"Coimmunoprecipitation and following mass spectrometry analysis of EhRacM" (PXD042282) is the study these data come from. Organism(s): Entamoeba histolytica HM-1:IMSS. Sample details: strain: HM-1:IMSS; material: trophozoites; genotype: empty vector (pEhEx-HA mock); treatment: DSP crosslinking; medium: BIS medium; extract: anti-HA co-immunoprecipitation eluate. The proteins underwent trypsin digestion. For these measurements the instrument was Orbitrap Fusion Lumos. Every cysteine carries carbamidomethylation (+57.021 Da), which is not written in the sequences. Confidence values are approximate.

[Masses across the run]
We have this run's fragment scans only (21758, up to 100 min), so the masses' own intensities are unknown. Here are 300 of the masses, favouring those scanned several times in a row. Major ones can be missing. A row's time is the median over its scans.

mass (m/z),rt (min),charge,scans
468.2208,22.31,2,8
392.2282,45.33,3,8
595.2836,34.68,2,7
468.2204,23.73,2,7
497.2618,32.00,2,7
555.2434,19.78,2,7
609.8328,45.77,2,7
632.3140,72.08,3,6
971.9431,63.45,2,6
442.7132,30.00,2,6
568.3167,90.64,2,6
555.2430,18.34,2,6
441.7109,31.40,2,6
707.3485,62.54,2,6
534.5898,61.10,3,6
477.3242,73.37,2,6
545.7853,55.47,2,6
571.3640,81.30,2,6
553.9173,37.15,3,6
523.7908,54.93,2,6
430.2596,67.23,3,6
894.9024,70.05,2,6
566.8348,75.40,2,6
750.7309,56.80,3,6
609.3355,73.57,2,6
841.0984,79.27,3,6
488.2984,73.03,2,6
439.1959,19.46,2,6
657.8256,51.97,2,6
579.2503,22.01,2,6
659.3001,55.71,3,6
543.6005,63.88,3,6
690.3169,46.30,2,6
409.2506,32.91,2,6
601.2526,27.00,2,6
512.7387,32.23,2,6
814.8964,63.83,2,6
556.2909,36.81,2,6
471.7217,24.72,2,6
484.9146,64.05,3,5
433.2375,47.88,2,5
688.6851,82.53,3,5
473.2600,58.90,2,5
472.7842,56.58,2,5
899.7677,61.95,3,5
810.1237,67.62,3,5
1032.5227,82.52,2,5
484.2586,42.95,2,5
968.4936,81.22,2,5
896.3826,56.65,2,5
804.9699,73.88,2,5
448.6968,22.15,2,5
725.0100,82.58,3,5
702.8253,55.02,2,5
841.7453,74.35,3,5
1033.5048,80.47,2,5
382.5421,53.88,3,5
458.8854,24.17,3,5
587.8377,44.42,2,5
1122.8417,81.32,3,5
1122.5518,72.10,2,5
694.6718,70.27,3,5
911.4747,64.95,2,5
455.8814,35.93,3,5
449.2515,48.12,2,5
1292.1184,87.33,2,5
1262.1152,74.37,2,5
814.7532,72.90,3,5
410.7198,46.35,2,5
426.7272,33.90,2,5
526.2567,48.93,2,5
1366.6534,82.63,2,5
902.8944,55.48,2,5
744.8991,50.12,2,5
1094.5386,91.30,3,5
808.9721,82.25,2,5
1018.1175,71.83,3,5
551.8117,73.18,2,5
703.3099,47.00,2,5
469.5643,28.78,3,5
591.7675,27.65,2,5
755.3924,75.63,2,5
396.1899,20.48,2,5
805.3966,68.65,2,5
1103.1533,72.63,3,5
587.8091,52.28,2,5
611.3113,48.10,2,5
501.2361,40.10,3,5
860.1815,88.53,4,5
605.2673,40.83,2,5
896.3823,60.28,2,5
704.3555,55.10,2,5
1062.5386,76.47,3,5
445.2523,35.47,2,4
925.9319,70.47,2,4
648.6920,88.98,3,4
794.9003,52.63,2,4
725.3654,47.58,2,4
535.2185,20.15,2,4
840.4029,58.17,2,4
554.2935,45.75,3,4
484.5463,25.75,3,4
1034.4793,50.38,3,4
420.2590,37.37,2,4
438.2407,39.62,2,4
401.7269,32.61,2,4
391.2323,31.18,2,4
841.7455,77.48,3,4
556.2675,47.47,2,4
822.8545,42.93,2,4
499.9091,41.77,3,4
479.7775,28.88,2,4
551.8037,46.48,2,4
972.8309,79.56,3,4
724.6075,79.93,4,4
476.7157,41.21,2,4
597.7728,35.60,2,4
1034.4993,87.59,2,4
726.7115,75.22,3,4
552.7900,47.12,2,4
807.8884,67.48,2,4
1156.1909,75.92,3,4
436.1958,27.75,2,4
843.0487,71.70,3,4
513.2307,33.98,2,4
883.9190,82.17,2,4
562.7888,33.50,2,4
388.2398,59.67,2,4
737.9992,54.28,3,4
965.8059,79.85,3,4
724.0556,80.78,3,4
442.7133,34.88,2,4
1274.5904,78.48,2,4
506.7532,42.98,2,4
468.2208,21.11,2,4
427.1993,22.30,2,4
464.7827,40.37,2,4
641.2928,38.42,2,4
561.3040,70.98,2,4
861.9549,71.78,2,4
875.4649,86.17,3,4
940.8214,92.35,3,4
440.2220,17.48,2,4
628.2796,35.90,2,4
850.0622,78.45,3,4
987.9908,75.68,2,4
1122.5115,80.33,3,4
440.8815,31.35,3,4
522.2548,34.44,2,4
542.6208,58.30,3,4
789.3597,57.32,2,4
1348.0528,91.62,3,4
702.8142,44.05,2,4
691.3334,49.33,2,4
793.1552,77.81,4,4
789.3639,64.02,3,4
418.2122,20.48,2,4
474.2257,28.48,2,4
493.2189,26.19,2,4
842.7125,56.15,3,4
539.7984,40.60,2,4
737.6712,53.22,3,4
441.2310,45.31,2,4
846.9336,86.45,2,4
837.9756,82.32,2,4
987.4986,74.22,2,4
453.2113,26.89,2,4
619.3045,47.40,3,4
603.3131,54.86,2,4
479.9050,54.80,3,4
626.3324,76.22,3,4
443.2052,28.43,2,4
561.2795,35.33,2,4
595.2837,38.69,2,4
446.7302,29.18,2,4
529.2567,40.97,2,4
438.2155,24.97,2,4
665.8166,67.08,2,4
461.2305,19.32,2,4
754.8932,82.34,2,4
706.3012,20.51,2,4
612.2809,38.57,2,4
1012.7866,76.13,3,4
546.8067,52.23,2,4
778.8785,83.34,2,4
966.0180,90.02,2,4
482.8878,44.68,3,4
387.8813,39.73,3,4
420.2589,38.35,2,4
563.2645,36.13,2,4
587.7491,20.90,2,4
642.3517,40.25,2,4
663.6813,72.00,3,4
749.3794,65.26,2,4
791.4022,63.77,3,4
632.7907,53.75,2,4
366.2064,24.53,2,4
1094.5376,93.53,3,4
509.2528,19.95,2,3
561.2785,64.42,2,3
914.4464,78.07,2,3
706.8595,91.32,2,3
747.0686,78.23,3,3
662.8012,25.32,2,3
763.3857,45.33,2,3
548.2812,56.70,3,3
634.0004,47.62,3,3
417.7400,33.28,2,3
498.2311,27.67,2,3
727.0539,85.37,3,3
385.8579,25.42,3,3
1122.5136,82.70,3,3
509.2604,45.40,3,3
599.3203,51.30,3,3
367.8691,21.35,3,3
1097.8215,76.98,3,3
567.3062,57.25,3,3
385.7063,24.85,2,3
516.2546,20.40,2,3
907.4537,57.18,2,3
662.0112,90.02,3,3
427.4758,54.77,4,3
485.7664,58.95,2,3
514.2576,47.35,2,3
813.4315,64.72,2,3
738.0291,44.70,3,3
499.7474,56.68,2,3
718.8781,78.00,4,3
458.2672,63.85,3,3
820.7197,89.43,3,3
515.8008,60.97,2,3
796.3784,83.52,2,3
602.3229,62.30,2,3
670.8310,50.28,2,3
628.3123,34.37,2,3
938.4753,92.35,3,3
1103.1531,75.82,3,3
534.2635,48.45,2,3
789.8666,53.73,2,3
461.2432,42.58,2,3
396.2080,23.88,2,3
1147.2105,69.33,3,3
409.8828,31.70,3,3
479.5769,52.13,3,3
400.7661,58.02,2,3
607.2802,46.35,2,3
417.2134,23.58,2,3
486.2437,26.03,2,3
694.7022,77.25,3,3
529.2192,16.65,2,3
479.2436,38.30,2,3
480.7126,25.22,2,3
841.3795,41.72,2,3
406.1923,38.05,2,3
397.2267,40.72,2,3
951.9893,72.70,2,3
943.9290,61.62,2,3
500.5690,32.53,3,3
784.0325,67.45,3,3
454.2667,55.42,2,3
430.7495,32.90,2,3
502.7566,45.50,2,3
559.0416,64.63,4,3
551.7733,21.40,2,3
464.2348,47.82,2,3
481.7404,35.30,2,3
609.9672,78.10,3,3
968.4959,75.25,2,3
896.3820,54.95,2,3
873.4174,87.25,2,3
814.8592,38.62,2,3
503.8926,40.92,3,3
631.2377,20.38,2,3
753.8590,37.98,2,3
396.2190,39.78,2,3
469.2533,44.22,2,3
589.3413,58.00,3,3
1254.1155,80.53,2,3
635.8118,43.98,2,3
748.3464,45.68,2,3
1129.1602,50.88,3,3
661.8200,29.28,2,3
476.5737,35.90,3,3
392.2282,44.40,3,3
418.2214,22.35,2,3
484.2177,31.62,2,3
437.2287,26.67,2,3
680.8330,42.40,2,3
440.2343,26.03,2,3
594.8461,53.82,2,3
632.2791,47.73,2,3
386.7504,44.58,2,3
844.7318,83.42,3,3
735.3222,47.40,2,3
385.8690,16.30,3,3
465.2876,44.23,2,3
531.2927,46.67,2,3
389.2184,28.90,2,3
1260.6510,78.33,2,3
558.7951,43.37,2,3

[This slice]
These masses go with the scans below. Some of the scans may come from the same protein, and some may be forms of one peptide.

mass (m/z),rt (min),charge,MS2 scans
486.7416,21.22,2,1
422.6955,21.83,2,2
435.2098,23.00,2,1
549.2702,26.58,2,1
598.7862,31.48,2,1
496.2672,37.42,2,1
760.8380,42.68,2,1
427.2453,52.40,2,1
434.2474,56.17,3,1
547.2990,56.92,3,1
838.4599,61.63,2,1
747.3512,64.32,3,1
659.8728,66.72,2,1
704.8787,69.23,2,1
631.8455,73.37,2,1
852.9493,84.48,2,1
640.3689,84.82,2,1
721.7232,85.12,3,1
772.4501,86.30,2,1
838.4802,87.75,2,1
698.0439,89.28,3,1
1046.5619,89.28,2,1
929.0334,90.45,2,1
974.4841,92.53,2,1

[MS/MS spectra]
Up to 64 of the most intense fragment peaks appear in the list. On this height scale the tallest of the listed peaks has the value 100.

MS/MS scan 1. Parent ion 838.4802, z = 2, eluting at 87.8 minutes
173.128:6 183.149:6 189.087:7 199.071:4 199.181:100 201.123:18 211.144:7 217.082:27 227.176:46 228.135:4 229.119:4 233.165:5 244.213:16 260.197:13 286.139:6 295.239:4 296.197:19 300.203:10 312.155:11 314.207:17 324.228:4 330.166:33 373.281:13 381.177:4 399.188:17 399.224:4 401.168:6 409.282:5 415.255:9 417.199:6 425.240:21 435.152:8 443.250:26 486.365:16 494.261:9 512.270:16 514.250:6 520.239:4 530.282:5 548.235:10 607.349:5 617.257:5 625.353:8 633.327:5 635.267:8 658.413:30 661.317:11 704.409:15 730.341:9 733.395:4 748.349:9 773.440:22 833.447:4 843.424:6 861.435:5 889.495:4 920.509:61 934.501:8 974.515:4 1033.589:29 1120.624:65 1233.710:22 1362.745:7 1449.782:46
Putative IDs: {"IISELSIFDGDILLK": 0.99}
Source protein: Putative transcription enhancer protein (EHI_140650, C4M3N7)
Ions assigned:
199.181  a2
1120.624  y10
920.509  y8
1449.782  y13
227.176  b2
330.166  int ISE
658.413  y6
1033.589  y9
217.082  int SE
443.250  b4
1233.710  y11
773.440  y7
425.240  b4-H2O
296.197  b3-H2O
201.123  int IS
314.207  b3
486.365  y4
260.197  y2
373.281  y3
312.155  int ISE-H2O
415.255  a4
435.152  int FDGD
625.353  b6-H2O
189.087  int SE-CO
1362.745  y12
417.199  int SELS
286.139  int GDI
401.168  int DGDI
173.128  int IS-CO
229.119  int DI
199.071  int SE-H2O
399.224  int GDIL

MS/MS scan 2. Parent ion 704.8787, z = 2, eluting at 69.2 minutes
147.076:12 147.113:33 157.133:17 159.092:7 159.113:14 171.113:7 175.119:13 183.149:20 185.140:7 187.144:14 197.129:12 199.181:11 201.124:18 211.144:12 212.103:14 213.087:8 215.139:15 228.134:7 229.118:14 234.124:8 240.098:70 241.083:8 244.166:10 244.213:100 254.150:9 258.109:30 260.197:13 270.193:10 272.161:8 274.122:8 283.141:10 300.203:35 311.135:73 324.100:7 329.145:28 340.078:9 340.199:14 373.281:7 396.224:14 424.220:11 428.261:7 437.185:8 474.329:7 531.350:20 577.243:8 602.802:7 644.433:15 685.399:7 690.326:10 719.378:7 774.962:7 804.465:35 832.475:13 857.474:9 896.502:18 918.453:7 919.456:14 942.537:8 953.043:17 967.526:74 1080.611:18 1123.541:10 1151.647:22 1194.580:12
Putative IDs: {"EQAIYCIGTIIK": 0.99}
Source protein: Putative transcription enhancer protein (EHI_140650, C4M3N7)
Ions assigned:
967.526  y8
311.135  b3-H2O
240.098  b2-H2O
804.465  y7
147.113  y1
258.109  b2
329.145  b3
1151.647  y10
531.350  y5
1080.611  y9
215.139  int TI
644.433  y6
187.144  int TI-CO
260.197  y2
197.129  int TI-H2O
424.220  b4-H2O
254.150  int IGT-H2O
274.122  int CI
437.185  int IYC
272.161  int IGT
241.083  b2-NH3
474.329  y4
171.113  int IG
373.281  y3
324.100  int YC

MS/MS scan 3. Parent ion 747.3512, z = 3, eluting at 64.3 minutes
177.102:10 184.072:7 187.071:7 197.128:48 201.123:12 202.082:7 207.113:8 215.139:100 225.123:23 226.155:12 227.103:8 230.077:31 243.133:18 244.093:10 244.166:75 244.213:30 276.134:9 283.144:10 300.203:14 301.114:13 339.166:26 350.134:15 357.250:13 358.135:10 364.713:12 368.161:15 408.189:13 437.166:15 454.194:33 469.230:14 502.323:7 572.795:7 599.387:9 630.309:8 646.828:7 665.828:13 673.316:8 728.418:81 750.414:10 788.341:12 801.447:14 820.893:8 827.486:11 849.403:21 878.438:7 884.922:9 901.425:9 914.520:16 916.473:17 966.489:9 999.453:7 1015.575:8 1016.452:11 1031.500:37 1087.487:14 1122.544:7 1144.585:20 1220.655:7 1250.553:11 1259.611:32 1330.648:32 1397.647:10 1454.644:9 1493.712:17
Putative IDs: {"ELNDAGFYADLDDSDNKLPK": 0.99}
Source protein: Probable threonine--tRNA ligase, cytoplasmic (EHI_103730, C4LVL5)
Ions assigned:
215.139  a2
244.166  y2
1031.500  y9
454.194  b4-H2O
1259.611  y11
1330.648  y12
230.077  int ND
339.166  b3-H2O
225.123  b2-H2O
849.403  y15^2
1144.585  y10
243.133  b2
916.473  y8
1493.712  y13
350.134  int YAD
368.161  int GFY
801.447  y7
665.828  y12^2
301.114  int NDA
357.250  y3
226.155  y2-H2O
358.135  int NDAG
244.093  int DAG
276.134  int AGF
599.387  y5
884.922  y16^2
820.893  y14^2
630.309  y11^2
999.453  y18^2
202.082  int ND-CO
187.071  int DA
572.795  y10^2
Apparently also in the isolation window: LSEIHGITDSSSTSVPELELK (3+, m/z 748.05): b2 201.123, y4 502.323, y6 728.418, b7 750.414, y7 827.486, y8 914.520, b9 966.489

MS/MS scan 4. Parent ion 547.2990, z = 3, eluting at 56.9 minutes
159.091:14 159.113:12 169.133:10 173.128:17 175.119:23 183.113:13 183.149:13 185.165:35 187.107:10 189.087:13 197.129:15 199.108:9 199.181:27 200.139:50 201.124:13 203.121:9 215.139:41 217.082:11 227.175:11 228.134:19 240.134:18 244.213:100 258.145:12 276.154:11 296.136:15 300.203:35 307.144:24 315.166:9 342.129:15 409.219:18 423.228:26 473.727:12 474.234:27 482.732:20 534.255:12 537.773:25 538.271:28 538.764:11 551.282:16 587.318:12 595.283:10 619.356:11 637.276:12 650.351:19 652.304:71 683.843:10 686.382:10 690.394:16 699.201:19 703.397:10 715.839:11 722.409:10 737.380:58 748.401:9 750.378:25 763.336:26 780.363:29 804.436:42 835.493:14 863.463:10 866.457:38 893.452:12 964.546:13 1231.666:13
Putative IDs: {"ISAHPLANVSVQFEK": 0.99}
Source protein: Putative transcription enhancer protein (EHI_140650, C4M3N7)
Ions assigned:
737.380  y6
804.436  b8
423.228  y3
650.351  y5
409.219  b4
173.128  a2
551.282  y4
690.394  b7
296.136  int SAH
183.113  b2-H2O
1231.666  y11
201.124  b2
534.255  y4-NH3
258.145  y2-H2O
619.356  b6
276.154  y2
315.166  int SVQ
Apparently also in the isolation window: VIKDFM[Oxidation]IQGGDFTR (3+, m/z 548.28): y1 175.119, y5 595.283, y6 652.304, y7 780.363, y8 893.452

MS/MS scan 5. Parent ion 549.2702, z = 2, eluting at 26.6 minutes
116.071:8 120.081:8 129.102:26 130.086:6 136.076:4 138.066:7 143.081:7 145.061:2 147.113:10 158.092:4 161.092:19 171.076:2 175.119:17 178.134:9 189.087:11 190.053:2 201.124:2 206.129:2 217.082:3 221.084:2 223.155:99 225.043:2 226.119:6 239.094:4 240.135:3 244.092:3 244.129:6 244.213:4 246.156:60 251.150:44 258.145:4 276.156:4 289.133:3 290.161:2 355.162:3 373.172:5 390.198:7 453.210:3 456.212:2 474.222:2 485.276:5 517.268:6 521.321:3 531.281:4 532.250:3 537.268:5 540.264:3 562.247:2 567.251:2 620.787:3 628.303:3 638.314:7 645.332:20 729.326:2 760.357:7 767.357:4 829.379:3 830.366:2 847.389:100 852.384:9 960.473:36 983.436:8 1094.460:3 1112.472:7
Putative IDs: {"HISDNGLDAR": 0.99}
Source protein: Putative transcription enhancer protein (EHI_140650, C4M3N7)
Ions assigned:
847.389  y8
223.155  a2
246.156  y2
251.150  b2
960.473  y9
645.332  y6
175.119  y1
852.384  b8
760.357  y7
158.092  y1-NH3
540.264  precursor-H2O^2
829.379  y8-H2O
628.303  y6-NH3
453.210  b4
830.366  y8-NH3
201.124  int IS
567.251  b5
Apparently also in the isolation window: TSTDKESEETFNEK (3+, m/z 548.91): y1 147.113, b2 189.087, y2 276.156, y3 390.198, y4 537.268, y5 638.314, y6 767.357, y8 983.436, y9 1112.472

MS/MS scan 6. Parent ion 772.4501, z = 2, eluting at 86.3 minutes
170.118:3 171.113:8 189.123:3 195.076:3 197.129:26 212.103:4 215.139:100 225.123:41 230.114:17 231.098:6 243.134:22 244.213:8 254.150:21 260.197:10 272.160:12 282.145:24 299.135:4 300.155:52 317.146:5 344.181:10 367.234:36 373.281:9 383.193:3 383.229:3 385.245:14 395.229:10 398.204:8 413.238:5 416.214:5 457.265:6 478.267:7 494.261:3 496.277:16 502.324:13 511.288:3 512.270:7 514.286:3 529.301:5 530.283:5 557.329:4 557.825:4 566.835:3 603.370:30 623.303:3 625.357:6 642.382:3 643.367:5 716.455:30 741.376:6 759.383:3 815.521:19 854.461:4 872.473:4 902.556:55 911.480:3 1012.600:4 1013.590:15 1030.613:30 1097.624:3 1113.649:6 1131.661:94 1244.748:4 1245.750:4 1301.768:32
Putative IDs: {"EIGITQSVITELLK": 0.99}
Source protein: Putative transcription enhancer protein (EHI_140650, C4M3N7)
Ions assigned:
215.139  a2
1131.661  y10
902.556  y8
300.155  b3
225.123  b2-H2O
1301.768  y12
603.370  y5
1030.613  y9
716.455  y6
282.145  b3-H2O
243.134  b2
815.521  y7
230.114  int TQ
496.277  b5-H2O
1013.590  y9-NH3
385.245  a4
502.324  y4
272.160  a3
395.229  b4-H2O
344.181  int ITE
260.197  y2
373.281  y3
171.113  int IG
457.265  int ITEL
231.098  int TE
1113.649  y10-H2O
413.238  b4
317.146  int TQS
416.214  int TQSV
1012.600  y9-H2O
299.135  int TQS-H2O
557.825  y10-NH3^2
1245.750  y11+i
212.103  int TQ-H2O
1244.748  y11
557.329  y10-H2O^2
514.286  b5
642.382  y12-H2O^2

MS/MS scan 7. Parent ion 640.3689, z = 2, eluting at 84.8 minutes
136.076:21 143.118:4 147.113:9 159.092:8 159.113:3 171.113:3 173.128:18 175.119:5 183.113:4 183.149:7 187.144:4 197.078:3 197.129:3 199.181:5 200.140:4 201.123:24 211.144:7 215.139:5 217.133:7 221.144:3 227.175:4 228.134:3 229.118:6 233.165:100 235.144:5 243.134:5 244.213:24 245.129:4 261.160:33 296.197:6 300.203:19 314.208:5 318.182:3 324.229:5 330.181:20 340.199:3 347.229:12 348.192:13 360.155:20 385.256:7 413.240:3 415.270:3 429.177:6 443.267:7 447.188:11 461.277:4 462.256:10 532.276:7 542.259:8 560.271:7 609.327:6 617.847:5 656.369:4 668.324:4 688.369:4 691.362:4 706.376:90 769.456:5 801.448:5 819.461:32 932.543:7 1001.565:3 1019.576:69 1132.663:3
Putative IDs: {"FISILPFDSLK": 0.99}
Source protein: Putative transcription enhancer protein (EHI_140650, C4M3N7)
Ions assigned:
233.165  a2
706.376  y6
1019.576  y9
261.160  b2
819.461  y7
201.123  int IS
330.181  b3-H2O
360.155  int PFD
173.128  int IS-CO
348.192  b3
347.229  y3
447.188  int PFDS
462.256  y4
147.113  y1
932.543  y8
183.149  int LP-CO
443.267  b4-H2O
560.271  int PFDSL
211.144  int LP
217.133  int PF-CO
296.197  int ISI-H2O
609.327  y5
314.208  int ISI
801.448  y7-H2O
324.229  int ILP
199.181  int IL-CO
183.113  int IS-H2O
461.277  b4
688.369  y6-H2O
245.129  int PF
227.175  int IL
1001.565  y9-H2O
1132.663  y10
Apparently also in the isolation window: GILEVLVGDPLR (2+, m/z 640.88): b2 171.113, y1 175.119, y3 385.256, b4 413.240, y6 656.369, y7 769.456

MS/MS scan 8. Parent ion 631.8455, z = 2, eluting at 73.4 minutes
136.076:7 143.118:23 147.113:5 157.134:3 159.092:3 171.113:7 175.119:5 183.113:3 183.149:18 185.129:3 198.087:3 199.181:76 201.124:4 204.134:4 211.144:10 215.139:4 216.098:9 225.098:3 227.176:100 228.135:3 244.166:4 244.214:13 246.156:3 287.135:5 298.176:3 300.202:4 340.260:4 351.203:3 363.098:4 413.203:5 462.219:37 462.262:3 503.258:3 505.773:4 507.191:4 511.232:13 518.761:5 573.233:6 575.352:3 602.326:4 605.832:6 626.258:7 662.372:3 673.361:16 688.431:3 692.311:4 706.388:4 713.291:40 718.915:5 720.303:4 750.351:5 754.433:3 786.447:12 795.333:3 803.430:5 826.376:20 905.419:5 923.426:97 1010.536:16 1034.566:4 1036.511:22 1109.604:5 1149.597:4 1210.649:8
Putative IDs: {"ILLPLSDCFGK": 0.99}
Source protein: Putative transcription enhancer protein (EHI_140650, C4M3N7)
Ions assigned:
227.176  b2
923.426  y8
199.181  a2
713.291  y6
462.219  y8^2
1036.511  y9
826.376  y7
183.149  int LP-CO
511.232  y4
211.144  int LP
626.258  y5
573.233  int PLSDC
147.113  y1
413.203  int PLSD
905.419  y8-H2O
518.761  y9^2
720.303  int PLSDCF
1149.597  y10
363.098  int SDC
340.260  b3
204.134  y2
201.124  int LS
351.203  y3
298.176  int PLS
183.113  int LS-H2O
Apparently also in the isolation window: GLNTALLTVSHIAVQEAR (3+, m/z 631.69): b2 171.113, y1 175.119, y2 246.156, y4 503.258, y5 602.326, y6 673.361, y7 786.447, y9 1010.536, y10 1109.604, y11 1210.649

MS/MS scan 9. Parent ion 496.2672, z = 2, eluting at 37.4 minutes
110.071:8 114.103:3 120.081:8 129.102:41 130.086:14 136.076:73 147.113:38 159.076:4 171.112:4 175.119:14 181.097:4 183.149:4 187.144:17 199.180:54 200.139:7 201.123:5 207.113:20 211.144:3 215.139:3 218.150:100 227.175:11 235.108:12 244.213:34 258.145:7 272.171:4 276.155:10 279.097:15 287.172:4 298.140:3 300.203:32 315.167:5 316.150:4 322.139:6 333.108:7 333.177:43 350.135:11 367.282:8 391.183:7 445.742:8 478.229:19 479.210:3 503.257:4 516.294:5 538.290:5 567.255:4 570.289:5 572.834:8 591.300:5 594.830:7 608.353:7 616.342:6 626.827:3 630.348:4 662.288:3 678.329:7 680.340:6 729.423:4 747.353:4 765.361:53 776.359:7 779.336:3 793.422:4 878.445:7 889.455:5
Putative IDs: {"LISSSLDEK": 0.99}
Source protein: Putative transcription enhancer protein (EHI_140650, C4M3N7)
Ions assigned:
199.180  a2
765.361  y7
129.102  y1-H2O
147.113  y1
130.086  y1-NH3
227.175  b2
276.155  y2
878.445  y8
391.183  y3
258.145  y2-H2O
678.329  y6
591.300  y5
316.150  int SLD
747.353  y7-H2O
298.140  int SLD-H2O

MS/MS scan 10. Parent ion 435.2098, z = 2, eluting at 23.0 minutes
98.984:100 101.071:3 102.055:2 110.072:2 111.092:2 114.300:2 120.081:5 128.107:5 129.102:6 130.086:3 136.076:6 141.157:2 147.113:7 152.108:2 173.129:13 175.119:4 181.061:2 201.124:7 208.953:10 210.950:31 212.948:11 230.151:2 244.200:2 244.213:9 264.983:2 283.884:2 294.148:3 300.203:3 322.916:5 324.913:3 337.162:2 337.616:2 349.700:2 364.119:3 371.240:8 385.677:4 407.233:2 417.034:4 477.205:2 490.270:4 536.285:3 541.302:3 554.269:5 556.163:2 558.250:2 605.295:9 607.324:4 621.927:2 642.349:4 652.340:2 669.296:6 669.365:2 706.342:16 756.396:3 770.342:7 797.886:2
Putative IDs: {"VTDM[Oxidation]IM[Oxidation]K": 0.99}
Source protein: Putative transcription enhancer protein (EHI_140650, C4M3N7)
Ions assigned:
706.342  y6-CH4SO
173.129  a2
605.295  y5-CH4SO
770.342  y6
147.113  y1
201.124  b2
129.102  y1-H2O
669.296  y5
554.269  y4
490.270  y4-CH4SO
385.677  y6^2
294.148  y2
130.086  y1-NH3
407.233  y3
230.151  y2-CH4SO

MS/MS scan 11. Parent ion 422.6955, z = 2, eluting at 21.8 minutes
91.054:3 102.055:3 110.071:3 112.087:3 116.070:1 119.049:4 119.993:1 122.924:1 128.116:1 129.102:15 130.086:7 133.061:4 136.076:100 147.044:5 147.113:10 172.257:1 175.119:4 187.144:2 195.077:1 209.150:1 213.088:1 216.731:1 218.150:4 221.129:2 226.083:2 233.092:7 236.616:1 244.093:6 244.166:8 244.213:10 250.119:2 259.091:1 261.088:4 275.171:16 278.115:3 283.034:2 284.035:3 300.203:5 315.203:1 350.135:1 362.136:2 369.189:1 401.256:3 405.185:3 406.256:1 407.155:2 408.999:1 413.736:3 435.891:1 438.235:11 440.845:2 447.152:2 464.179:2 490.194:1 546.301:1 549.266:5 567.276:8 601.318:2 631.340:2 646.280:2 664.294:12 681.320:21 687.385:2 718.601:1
Putative IDs: {"YNEYGAK": 0.99}
Source protein: Probable threonine--tRNA ligase, cytoplasmic (EHI_103730, C4LVL5)
Ions assigned:
136.076  immonium Y
681.320  y6
275.171  y3
129.102  y1-H2O
664.294  y6-NH3
438.235  y4
147.113  y1
567.276  y5
130.086  y1-NH3
244.093  int NE
549.266  y5-H2O
261.088  b2-NH3
218.150  y2
102.055  immonium E
278.115  b2
226.083  int NE-H2O
250.119  a2
464.179  int NEYG
407.155  b3
350.135  int EYG

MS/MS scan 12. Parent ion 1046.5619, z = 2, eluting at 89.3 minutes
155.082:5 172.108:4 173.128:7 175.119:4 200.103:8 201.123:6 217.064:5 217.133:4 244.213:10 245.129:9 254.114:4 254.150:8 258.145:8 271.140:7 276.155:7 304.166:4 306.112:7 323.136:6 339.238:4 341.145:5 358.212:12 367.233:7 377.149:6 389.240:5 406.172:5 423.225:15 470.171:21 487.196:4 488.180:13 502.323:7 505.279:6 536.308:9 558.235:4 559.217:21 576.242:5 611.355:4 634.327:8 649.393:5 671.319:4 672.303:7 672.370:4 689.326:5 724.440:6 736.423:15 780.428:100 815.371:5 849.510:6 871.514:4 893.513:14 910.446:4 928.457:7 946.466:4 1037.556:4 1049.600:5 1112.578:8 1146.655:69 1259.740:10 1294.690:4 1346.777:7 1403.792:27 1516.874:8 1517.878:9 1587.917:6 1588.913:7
Putative IDs: {"QAASM[Oxidation]ALGSLPGVIPFLFEK": 0.99}
Source protein: Putative transcription enhancer protein (EHI_140650, C4M3N7)
Ions assigned:
780.428  y6
1146.655  y10
1403.792  y13
559.217  b6-NH3
423.225  y3
893.513  y7
488.180  b5-NH3
358.212  int IPF
1259.740  y11
245.129  int PF
1517.878  y14+i
536.308  y4
1516.874  y14
254.150  int PGV
634.327  int PFLFE
200.103  b2
258.145  y2-H2O
367.233  int LPGV
306.112  int ASM[Oxidation]
1346.777  y12
276.155  y2
928.457  b10-H2O
271.140  b3
672.303  b7-NH3
173.128  int SL-CO
1588.913  y15+i
201.123  int SL
377.149  int AASM[Oxidation]
505.279  int PFLF
1587.917  y15
689.326  b7
815.371  b9-H2O
576.242  b6
341.145  b4-NH3
1049.600  y9
155.082  int PG
558.235  b6-H2O
1294.690  b14-H2O
671.319  b7-H2O
611.355  int PGVIPF
946.466  b10
487.196  b5-H2O
217.133  int PF-CO
1037.556  precursor-H2O^2
254.114  b3-NH3
172.108  a2

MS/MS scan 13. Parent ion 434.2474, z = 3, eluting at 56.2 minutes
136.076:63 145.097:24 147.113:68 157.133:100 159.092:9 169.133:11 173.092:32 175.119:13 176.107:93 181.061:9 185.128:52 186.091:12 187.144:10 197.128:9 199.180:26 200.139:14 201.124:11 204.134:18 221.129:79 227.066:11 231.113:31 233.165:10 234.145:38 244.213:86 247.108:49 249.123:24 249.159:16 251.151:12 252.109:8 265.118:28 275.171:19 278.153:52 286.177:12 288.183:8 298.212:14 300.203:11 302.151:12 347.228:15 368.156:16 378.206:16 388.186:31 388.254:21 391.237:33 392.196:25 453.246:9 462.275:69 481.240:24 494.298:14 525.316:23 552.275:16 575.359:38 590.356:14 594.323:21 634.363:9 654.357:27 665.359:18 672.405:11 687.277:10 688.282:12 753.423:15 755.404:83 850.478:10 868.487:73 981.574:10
Putative IDs: {"FTAILTEHLAGK": 0.99}
Source protein: Probable threonine--tRNA ligase, cytoplasmic (EHI_103730, C4LVL5)
Ions assigned:
755.404  y7
221.129  a2
868.487  y8
147.113  y1
231.113  b2-H2O
654.357  y6
249.123  b2
481.240  int LTEH
525.316  y5
388.254  y4
275.171  y3
204.134  y2
368.156  int TEH
378.206  y7^2
298.212  int AIL
286.177  int TAI
302.151  b3-H2O
850.478  y8-H2O
981.574  y9

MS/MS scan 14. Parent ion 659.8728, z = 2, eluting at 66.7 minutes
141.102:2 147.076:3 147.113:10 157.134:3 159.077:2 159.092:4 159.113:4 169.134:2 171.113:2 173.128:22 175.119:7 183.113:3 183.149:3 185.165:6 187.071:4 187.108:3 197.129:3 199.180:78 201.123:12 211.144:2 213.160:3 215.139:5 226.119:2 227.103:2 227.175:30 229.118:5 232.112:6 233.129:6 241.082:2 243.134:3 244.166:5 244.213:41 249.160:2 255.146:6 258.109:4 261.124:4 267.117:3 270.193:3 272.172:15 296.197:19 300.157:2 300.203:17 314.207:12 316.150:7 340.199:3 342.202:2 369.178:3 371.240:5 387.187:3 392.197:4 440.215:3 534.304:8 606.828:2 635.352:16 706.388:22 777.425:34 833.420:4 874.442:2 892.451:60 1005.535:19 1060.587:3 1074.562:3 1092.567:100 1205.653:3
Putative IDs: {"LISIDAATYVPR": 0.99}
Source protein: Putative transcription enhancer protein (EHI_140650, C4M3N7)
Ions assigned:
1092.567  y10
199.180  a2
892.451  y8
777.425  y7
227.175  b2
706.388  y6
173.128  int IS-CO
296.197  b3-H2O
1005.535  y9
635.352  y5
272.172  y2
314.207  b3
201.123  int IS
534.304  y4
316.150  int SID
175.119  y1
255.146  y2-NH3
371.240  y3
229.118  int ID
187.071  int DA
258.109  int DAA
1074.562  y10-H2O
183.113  int IS-H2O
1205.653  y11
197.129  int VP
387.187  int SIDA
874.442  y8-H2O
159.077  int DA-CO
169.134  int VP-CO
300.157  int IDA

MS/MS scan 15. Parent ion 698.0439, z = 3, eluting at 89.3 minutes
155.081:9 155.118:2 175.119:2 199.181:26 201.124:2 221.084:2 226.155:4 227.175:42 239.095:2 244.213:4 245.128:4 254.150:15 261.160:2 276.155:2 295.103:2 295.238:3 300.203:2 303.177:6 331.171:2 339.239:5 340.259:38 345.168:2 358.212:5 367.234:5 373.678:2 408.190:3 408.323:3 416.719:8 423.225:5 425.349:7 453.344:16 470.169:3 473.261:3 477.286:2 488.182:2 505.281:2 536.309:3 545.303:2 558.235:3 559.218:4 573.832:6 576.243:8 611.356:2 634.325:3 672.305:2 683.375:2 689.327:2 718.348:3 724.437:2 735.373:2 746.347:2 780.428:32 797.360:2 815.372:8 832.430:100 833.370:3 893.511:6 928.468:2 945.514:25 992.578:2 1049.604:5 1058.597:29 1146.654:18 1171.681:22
The same neutral mass as scan 12, at another charge and at about the same time. The peaks in common include that scan's b7, y2, y3, y4, y6, y7, y9 and y10.
Putative IDs: {"QAASM[Oxidation]ALGSLPGVIPFLFEK": 0.99}
Source protein: Putative transcription enhancer protein (EHI_140650, C4M3N7)
Ions assigned:
780.428  y6
1146.654  y10
254.150  int PGV
576.243  b6
815.372  b9-H2O
893.511  y7
573.832  y10^2
358.212  int IPF
1049.604  y9
367.234  int LPGV
423.225  y3
559.218  b6-NH3
558.235  b6-H2O
536.309  y4
634.325  int PFLFE
833.370  b9
611.356  int PGVIPF
746.347  b8
505.281  int PFLF
488.182  b5-NH3
683.375  y5
689.327  b7
276.155  y2
992.578  y8
672.305  b7-NH3

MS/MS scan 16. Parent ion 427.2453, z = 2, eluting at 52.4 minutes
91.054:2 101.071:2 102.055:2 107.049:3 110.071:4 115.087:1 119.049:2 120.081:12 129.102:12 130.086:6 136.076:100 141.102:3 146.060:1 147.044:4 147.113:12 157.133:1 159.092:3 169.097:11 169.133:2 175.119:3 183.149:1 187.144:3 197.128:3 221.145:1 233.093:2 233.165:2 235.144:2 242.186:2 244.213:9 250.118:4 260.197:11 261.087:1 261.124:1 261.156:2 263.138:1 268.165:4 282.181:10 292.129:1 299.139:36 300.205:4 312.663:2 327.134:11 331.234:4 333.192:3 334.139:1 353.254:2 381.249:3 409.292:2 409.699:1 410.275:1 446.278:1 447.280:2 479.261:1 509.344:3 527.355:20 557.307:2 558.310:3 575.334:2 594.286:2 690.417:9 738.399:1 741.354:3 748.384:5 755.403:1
Putative IDs: {"YYVPALK": 0.95}
Source protein: Putative transcription enhancer protein (EHI_140650, C4M3N7)
Ions assigned:
136.076  immonium Y
299.139  a2
527.355  y5
147.113  y1
129.102  y1-H2O
327.134  b2
169.097  int PA
260.197  y2
282.181  int PAL
690.417  y6
130.086  y1-NH3
331.234  y3
268.165  int VPA
141.102  int PA-CO
381.249  int VPAL
197.128  int VP
594.286  b5
242.186  y2-H2O
235.144  int YV-CO
169.133  int VP-CO
410.275  y4-H2O
263.138  int YV

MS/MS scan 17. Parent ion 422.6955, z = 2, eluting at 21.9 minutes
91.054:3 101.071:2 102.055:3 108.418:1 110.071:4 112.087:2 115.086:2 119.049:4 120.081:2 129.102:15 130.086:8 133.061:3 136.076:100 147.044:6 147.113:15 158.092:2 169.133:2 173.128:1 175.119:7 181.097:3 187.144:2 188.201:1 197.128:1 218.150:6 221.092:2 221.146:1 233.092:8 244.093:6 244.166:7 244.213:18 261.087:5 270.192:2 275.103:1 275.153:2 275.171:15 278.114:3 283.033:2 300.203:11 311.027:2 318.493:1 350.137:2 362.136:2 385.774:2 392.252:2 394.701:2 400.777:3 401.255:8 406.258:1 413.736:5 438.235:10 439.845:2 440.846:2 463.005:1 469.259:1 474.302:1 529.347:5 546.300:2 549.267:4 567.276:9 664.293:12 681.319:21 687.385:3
The same precursor as scan 11 and at about the same time. Shared peaks include scan 11's b2, y1, y2, y3, y4, y5 and y6.
Putative IDs: {"YNEYGAK": 0.99}
Source protein: Probable threonine--tRNA ligase, cytoplasmic (EHI_103730, C4LVL5)
Ions assigned:
136.076  immonium Y
681.319  y6
129.102  y1-H2O
147.113  y1
275.171  y3
664.293  y6-NH3
438.235  y4
567.276  y5
130.086  y1-NH3
218.150  y2
244.093  int NE
261.087  b2-NH3
549.267  y5-H2O
102.055  immonium E
278.114  b2
350.137  int EYG
221.092  int YG

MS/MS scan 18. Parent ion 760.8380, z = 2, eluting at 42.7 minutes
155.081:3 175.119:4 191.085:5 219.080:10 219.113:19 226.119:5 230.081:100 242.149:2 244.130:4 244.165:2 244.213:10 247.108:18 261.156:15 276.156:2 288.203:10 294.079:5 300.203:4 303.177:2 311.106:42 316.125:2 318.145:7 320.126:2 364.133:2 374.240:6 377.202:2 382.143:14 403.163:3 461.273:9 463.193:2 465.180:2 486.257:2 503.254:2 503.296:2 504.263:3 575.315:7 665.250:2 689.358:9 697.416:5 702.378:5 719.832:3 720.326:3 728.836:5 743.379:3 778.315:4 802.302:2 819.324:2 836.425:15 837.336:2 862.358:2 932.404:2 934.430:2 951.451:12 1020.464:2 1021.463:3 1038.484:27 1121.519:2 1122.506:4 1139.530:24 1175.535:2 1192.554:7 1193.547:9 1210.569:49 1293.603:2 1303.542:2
Putative IDs: {"YM[Oxidation]ATSDFNNSLNK": 0.99}
Source protein: Putative transcription enhancer protein (EHI_140650, C4M3N7)
Ions assigned:
1210.569  y11
311.106  b2
1038.484  y9
1139.530  y10
247.108  b2-CH4SO
836.425  y7
261.156  y2
382.143  b3
951.451  y8
219.080  int M[Oxidation]A
461.273  y4
689.358  y6
1193.547  y11-NH3
318.145  b3-CH4SO
575.315  y5
1192.554  y11-H2O
374.240  y3
728.836  precursor-CH4SO^2
191.085  int M[Oxidation]A-CO
1122.506  y10-NH3
244.130  y2-NH3
1021.463  y9-NH3
1293.603  y12-CH4SO
316.125  int NNS
465.180  b4-H2O
934.430  y8-NH3
364.133  b3-H2O
463.193  int FNNS
320.126  int M[Oxidation]AT
1121.519  y10-H2O

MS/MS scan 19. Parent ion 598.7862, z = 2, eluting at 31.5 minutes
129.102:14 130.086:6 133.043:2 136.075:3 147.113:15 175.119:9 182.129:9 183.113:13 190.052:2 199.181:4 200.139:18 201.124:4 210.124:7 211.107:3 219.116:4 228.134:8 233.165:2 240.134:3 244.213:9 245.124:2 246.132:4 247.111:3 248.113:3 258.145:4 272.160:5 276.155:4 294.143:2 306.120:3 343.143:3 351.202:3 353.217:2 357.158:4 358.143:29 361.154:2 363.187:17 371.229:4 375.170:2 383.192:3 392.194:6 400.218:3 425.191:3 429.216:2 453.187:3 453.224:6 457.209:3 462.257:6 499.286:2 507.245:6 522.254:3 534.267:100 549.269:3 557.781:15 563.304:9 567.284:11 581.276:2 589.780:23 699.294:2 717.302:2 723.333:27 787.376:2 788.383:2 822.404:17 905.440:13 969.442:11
Putative IDs: {"QVM[Oxidation]VCTVSEK": 0.99}
Source protein: Probable threonine--tRNA ligase, cytoplasmic (EHI_103730, C4LVL5)
Ions assigned:
358.143  b3-NH3
723.333  y6
589.780  precursor-H2O^2
200.139  a2
822.404  y7
363.187  y3
147.113  y1
129.102  y1-H2O
183.113  int TV-H2O
905.440  y8-CH4SO
969.442  y8
563.304  y5
228.134  b2
210.124  b2-H2O
130.086  y1-NH3
462.257  y4
276.155  y2
219.116  int VM[Oxidation]-CO
258.145  y2-H2O
201.124  int TV
357.158  b3-H2O
343.143  int VCT-H2O
211.107  b2-NH3
247.111  int VM[Oxidation]
457.209  b4-NH3
375.170  b3
717.302  b6-H2O
133.043  immonium C(cam)
361.154  int VCT

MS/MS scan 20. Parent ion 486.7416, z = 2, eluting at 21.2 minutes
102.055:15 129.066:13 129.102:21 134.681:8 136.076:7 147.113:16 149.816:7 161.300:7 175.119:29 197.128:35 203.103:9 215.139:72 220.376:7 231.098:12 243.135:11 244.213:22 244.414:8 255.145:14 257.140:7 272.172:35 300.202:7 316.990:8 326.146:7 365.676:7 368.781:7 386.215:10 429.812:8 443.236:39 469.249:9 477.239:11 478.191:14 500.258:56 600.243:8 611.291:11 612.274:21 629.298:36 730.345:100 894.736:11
Putative IDs: {"ELTENNPR": 0.99}
Source protein: Sec24 protein, putative (EHI_064660, C4M0D2)
Ions assigned:
730.345  y6
215.139  a2
500.258  y4
629.298  y5
272.172  y2
175.119  y1
612.274  y5-NH3
102.055  a1
255.145  y2-NH3
231.098  int TE
243.135  b2
611.291  y5-H2O
386.215  y3
203.103  int TE-CO
326.146  int NNP
365.676  y6^2

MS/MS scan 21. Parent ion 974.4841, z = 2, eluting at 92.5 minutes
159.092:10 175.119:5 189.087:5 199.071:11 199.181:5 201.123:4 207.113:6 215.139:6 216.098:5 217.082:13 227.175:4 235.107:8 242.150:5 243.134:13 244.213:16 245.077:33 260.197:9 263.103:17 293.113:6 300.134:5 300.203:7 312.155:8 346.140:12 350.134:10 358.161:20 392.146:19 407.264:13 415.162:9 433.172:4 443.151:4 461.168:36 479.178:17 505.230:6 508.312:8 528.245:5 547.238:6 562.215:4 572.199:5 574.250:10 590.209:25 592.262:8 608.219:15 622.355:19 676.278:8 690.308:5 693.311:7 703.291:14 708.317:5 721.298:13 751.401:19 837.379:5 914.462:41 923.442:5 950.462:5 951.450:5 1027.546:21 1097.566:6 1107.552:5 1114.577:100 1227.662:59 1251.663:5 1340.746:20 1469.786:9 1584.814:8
Putative IDs: {"ESFDELISLYENTFLK": 0.99}
Source protein: Putative transcription enhancer protein (EHI_140650, C4M3N7)
Ions assigned:
1114.577  y9
1227.662  y10
914.462  y7
461.168  b4-H2O
245.077  int DE
590.209  b5-H2O
1027.546  y8
1340.746  y11
358.161  int DEL
622.355  y5
392.146  int FDE
751.401  y6
479.178  b4
263.103  int FD
608.219  b5
703.291  b6-H2O
407.264  y3
243.134  int EL
217.082  b2
721.298  b6
346.140  b3-H2O
199.071  b2-H2O
350.134  int SFD
1469.786  y12
260.197  y2
1584.814  y13
235.107  int SF
508.312  y4
693.311  a6
505.230  int FDEL
215.139  int EL-CO
207.113  int SF-CO
293.113  int YE
189.087  a2
199.181  int LI-CO
216.098  int NT
201.123  int IS
227.175  int LI

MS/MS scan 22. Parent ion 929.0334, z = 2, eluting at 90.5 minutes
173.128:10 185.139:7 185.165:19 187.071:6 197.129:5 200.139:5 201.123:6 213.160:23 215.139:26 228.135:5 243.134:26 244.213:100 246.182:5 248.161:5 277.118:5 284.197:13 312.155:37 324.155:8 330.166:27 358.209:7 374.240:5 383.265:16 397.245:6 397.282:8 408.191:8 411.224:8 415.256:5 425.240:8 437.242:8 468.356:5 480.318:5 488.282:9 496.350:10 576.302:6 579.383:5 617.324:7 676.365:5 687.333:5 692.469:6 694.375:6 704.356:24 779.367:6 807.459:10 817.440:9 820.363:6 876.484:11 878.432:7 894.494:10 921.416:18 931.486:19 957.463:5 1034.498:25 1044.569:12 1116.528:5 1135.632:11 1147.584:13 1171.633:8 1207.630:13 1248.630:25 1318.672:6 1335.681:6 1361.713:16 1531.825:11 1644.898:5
Putative IDs: {"IVIGLLTLLTDETNDVK": 0.99}
Source protein: Putative transcription enhancer protein (EHI_140650, C4M3N7)
Ions assigned:
1248.630  y11
1034.498  y9
213.160  b2
185.165  a2
921.416  y8
383.265  b4
1361.713  y12
1147.584  y10
284.197  int IGL
1531.825  y14
496.350  b5
397.282  int IGLL
820.363  y7
692.469  b7-H2O
576.302  y5
468.356  a5
687.333  y6-H2O
1644.898  y15
246.182  y2
Apparently also in the isolation window: LESIPPEIGSLLSLQYLNISENNLK (3+, m/z 928.84): b2 243.134, b3 330.166, y3 374.240, y4 488.282, y5 617.324, y6 704.356, y7 817.440, y8 931.486, y9 1044.569, y10 1207.630

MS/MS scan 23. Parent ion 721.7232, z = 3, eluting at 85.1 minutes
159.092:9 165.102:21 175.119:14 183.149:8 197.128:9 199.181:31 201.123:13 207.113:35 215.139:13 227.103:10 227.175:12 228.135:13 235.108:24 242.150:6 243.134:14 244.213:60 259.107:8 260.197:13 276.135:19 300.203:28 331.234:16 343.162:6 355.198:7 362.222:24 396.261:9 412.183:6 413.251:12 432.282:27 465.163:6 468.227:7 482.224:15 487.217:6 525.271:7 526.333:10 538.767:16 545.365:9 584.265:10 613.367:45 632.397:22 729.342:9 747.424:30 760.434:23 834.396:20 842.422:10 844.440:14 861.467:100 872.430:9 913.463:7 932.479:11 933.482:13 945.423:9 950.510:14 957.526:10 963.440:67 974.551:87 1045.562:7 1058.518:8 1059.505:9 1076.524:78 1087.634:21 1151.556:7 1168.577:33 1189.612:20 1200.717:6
Putative IDs: {"YADDKQLELILNDSLTALK": 0.99}
Source protein: Putative transcription enhancer protein (EHI_140650, C4M3N7)
Ions assigned:
861.467  y8
974.551  y9
1076.524  b9
963.440  b8
207.113  a2
199.181  int LI-CO
747.424  y7
432.282  y4
235.108  b2
632.397  y6
1087.634  y10
1189.612  b10
834.396  b7
331.234  y3
538.767  b9^2
482.224  b8^2
844.440  y8-NH3
243.134  int LE
201.123  int SL
260.197  y2
228.135  int LN
215.139  int LT
227.175  int LI
957.526  y9-NH3
545.365  y5
1059.505  b9-NH3
945.423  b8-H2O
197.128  int LT-H2O
1058.518  b9-H2O
242.150  int QL
1200.717  y11
343.162  int LND
487.217  int DDKQ
465.163  b4

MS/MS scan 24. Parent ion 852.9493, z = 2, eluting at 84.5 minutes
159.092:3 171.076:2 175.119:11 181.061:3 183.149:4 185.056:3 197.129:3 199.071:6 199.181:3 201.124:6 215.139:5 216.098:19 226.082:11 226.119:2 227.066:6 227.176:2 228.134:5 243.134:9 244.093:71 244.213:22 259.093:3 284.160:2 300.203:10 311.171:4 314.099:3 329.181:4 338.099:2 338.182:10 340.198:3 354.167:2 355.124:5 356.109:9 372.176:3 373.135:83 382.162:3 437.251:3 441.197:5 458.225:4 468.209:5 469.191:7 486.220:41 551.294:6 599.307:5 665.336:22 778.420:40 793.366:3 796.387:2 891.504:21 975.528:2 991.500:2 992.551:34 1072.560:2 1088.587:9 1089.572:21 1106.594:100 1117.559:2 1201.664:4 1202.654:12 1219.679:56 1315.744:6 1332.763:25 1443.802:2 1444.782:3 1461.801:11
Putative IDs: {"NEELINTILNNVYR": 0.99}
Source protein: Putative transcription enhancer protein (EHI_140650, C4M3N7)
Ions assigned:
1106.594  y9
373.135  b3
244.093  b2
1219.679  y10
486.220  b4
778.420  y6
992.551  y8
1332.763  y11
665.336  y5
1089.572  y9-NH3
891.504  y7
216.098  a2
1202.654  y10-NH3
1461.801  y12
175.119  y1
226.082  b2-H2O
338.182  y2
356.109  b3-NH3
1088.587  y9-H2O
243.134  int EL
469.191  b4-NH3
227.066  b2-NH3
1315.744  y11-NH3
551.294  y4
468.209  b4-H2O
215.139  int TI
228.134  int IN
355.124  b3-H2O
599.307  b5
458.225  a4
1201.664  y10-H2O
329.181  int INT
311.171  int INT-H2O
437.251  y3
372.176  int EEL
197.129  int TI-H2O
199.181  int LI-CO
1444.782  y12-NH3
259.093  int EE
227.176  int LI
354.167  int EEL-H2O
796.387  b7-H2O
975.528  y8-NH3
1443.802  y12-H2O

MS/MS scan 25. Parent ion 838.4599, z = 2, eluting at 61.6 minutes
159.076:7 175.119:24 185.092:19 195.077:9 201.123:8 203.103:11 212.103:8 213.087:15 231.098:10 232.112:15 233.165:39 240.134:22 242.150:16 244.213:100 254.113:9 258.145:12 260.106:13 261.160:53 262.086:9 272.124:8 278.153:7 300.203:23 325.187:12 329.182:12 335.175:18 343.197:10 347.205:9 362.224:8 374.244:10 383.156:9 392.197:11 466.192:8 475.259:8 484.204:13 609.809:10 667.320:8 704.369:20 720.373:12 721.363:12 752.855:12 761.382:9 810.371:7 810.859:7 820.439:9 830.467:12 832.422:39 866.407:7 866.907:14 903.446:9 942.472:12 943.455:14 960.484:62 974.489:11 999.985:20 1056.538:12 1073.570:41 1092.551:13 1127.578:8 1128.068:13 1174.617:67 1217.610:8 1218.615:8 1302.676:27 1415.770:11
Putative IDs: {"LFLQTIQQTQQATR": 0.99}
Source protein: Putative transcription enhancer protein (EHI_140650, C4M3N7)
Ions assigned:
1174.617  y10
960.484  y8
261.160  b2
1073.570  y9
832.422  y7
233.165  a2
1302.676  y11
175.119  y1
704.369  y6
242.150  int LQ
943.455  y8-NH3
325.187  int LQT-H2O
942.472  y8-H2O
1056.538  y9-NH3
1415.770  y12
374.244  b3
343.197  int LQT
347.205  y3
475.259  y4

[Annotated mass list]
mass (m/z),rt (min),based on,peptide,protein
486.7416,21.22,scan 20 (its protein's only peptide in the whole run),ELTENNPR,"Sec24 protein, putative (C4M0D2) (rests on one peptide)"
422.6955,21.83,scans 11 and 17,YNEYGAK,"Probable threonine--tRNA ligase, cytoplasmic (C4LVL5)"
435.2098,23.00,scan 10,VTDM[Oxidation]IM[Oxidation]K,Putative transcription enhancer protein (C4M3N7)
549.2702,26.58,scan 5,HISDNGLDAR,Putative transcription enhancer protein (C4M3N7)
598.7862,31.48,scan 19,QVM[Oxidation]VCTVSEK,"Probable threonine--tRNA ligase, cytoplasmic (C4LVL5)"
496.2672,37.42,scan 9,LISSSLDEK,Putative transcription enhancer protein (C4M3N7)
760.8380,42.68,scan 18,YM[Oxidation]ATSDFNNSLNK,Putative transcription enhancer protein (C4M3N7)
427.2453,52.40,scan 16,YYVPALK,Putative transcription enhancer protein (C4M3N7)
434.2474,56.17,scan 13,FTAILTEHLAGK,"Probable threonine--tRNA ligase, cytoplasmic (C4LVL5)"
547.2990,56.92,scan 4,ISAHPLANVSVQFEK,Putative transcription enhancer protein (C4M3N7)
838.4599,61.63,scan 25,LFLQTIQQTQQATR,Putative transcription enhancer protein (C4M3N7)
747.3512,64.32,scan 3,ELNDAGFYADLDDSDNKLPK,"Probable threonine--tRNA ligase, cytoplasmic (C4LVL5)"
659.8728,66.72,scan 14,LISIDAATYVPR,Putative transcription enhancer protein (C4M3N7)
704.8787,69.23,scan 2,EQAIYCIGTIIK,Putative transcription enhancer protein (C4M3N7)
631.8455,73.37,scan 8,ILLPLSDCFGK,Putative transcription enhancer protein (C4M3N7)
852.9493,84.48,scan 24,NEELINTILNNVYR,Putative transcription enhancer protein (C4M3N7)
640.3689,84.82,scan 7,FISILPFDSLK,Putative transcription enhancer protein (C4M3N7)
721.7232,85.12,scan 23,YADDKQLELILNDSLTALK,Putative transcription enhancer protein (C4M3N7)
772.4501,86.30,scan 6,EIGITQSVITELLK,Putative transcription enhancer protein (C4M3N7)
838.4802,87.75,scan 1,IISELSIFDGDILLK,Putative transcription enhancer protein (C4M3N7)
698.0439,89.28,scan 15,QAASM[Oxidation]ALGSLPGVIPFLFEK,Putative transcription enhancer protein (C4M3N7)
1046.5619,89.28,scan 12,QAASM[Oxidation]ALGSLPGVIPFLFEK,Putative transcription enhancer protein (C4M3N7)
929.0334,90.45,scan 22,IVIGLLTLLTDETNDVK,Putative transcription enhancer protein (C4M3N7)
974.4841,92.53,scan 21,ESFDELISLYENTFLK,Putative transcription enhancer protein (C4M3N7)

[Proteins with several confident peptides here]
- Scans 1, 2, 4, 5, 6, 7, 8, 9, 10, 12, 14, 15, 16, 18, 21, 22, 23, 24 and 25: 18 peptides of Putative transcription enhancer protein (EHI_140650, C4M3N7). These scans cover residues 23-35, 49-65, 205-223, 448-476, 570-581, 583-609, 634-647, 704-717, 751-757, 847-866, 907-936, 1030-1039, 1111-1119 and 1142-1156 of its 1175 residues.
- Scans 3, 11, 13, 17 and 19: 4 peptides of Probable threonine--tRNA ligase, cytoplasmic (EHI_103730, C4LVL5). These scans cover residues 561-572, 581-597 and 601-620 of its 676 residues.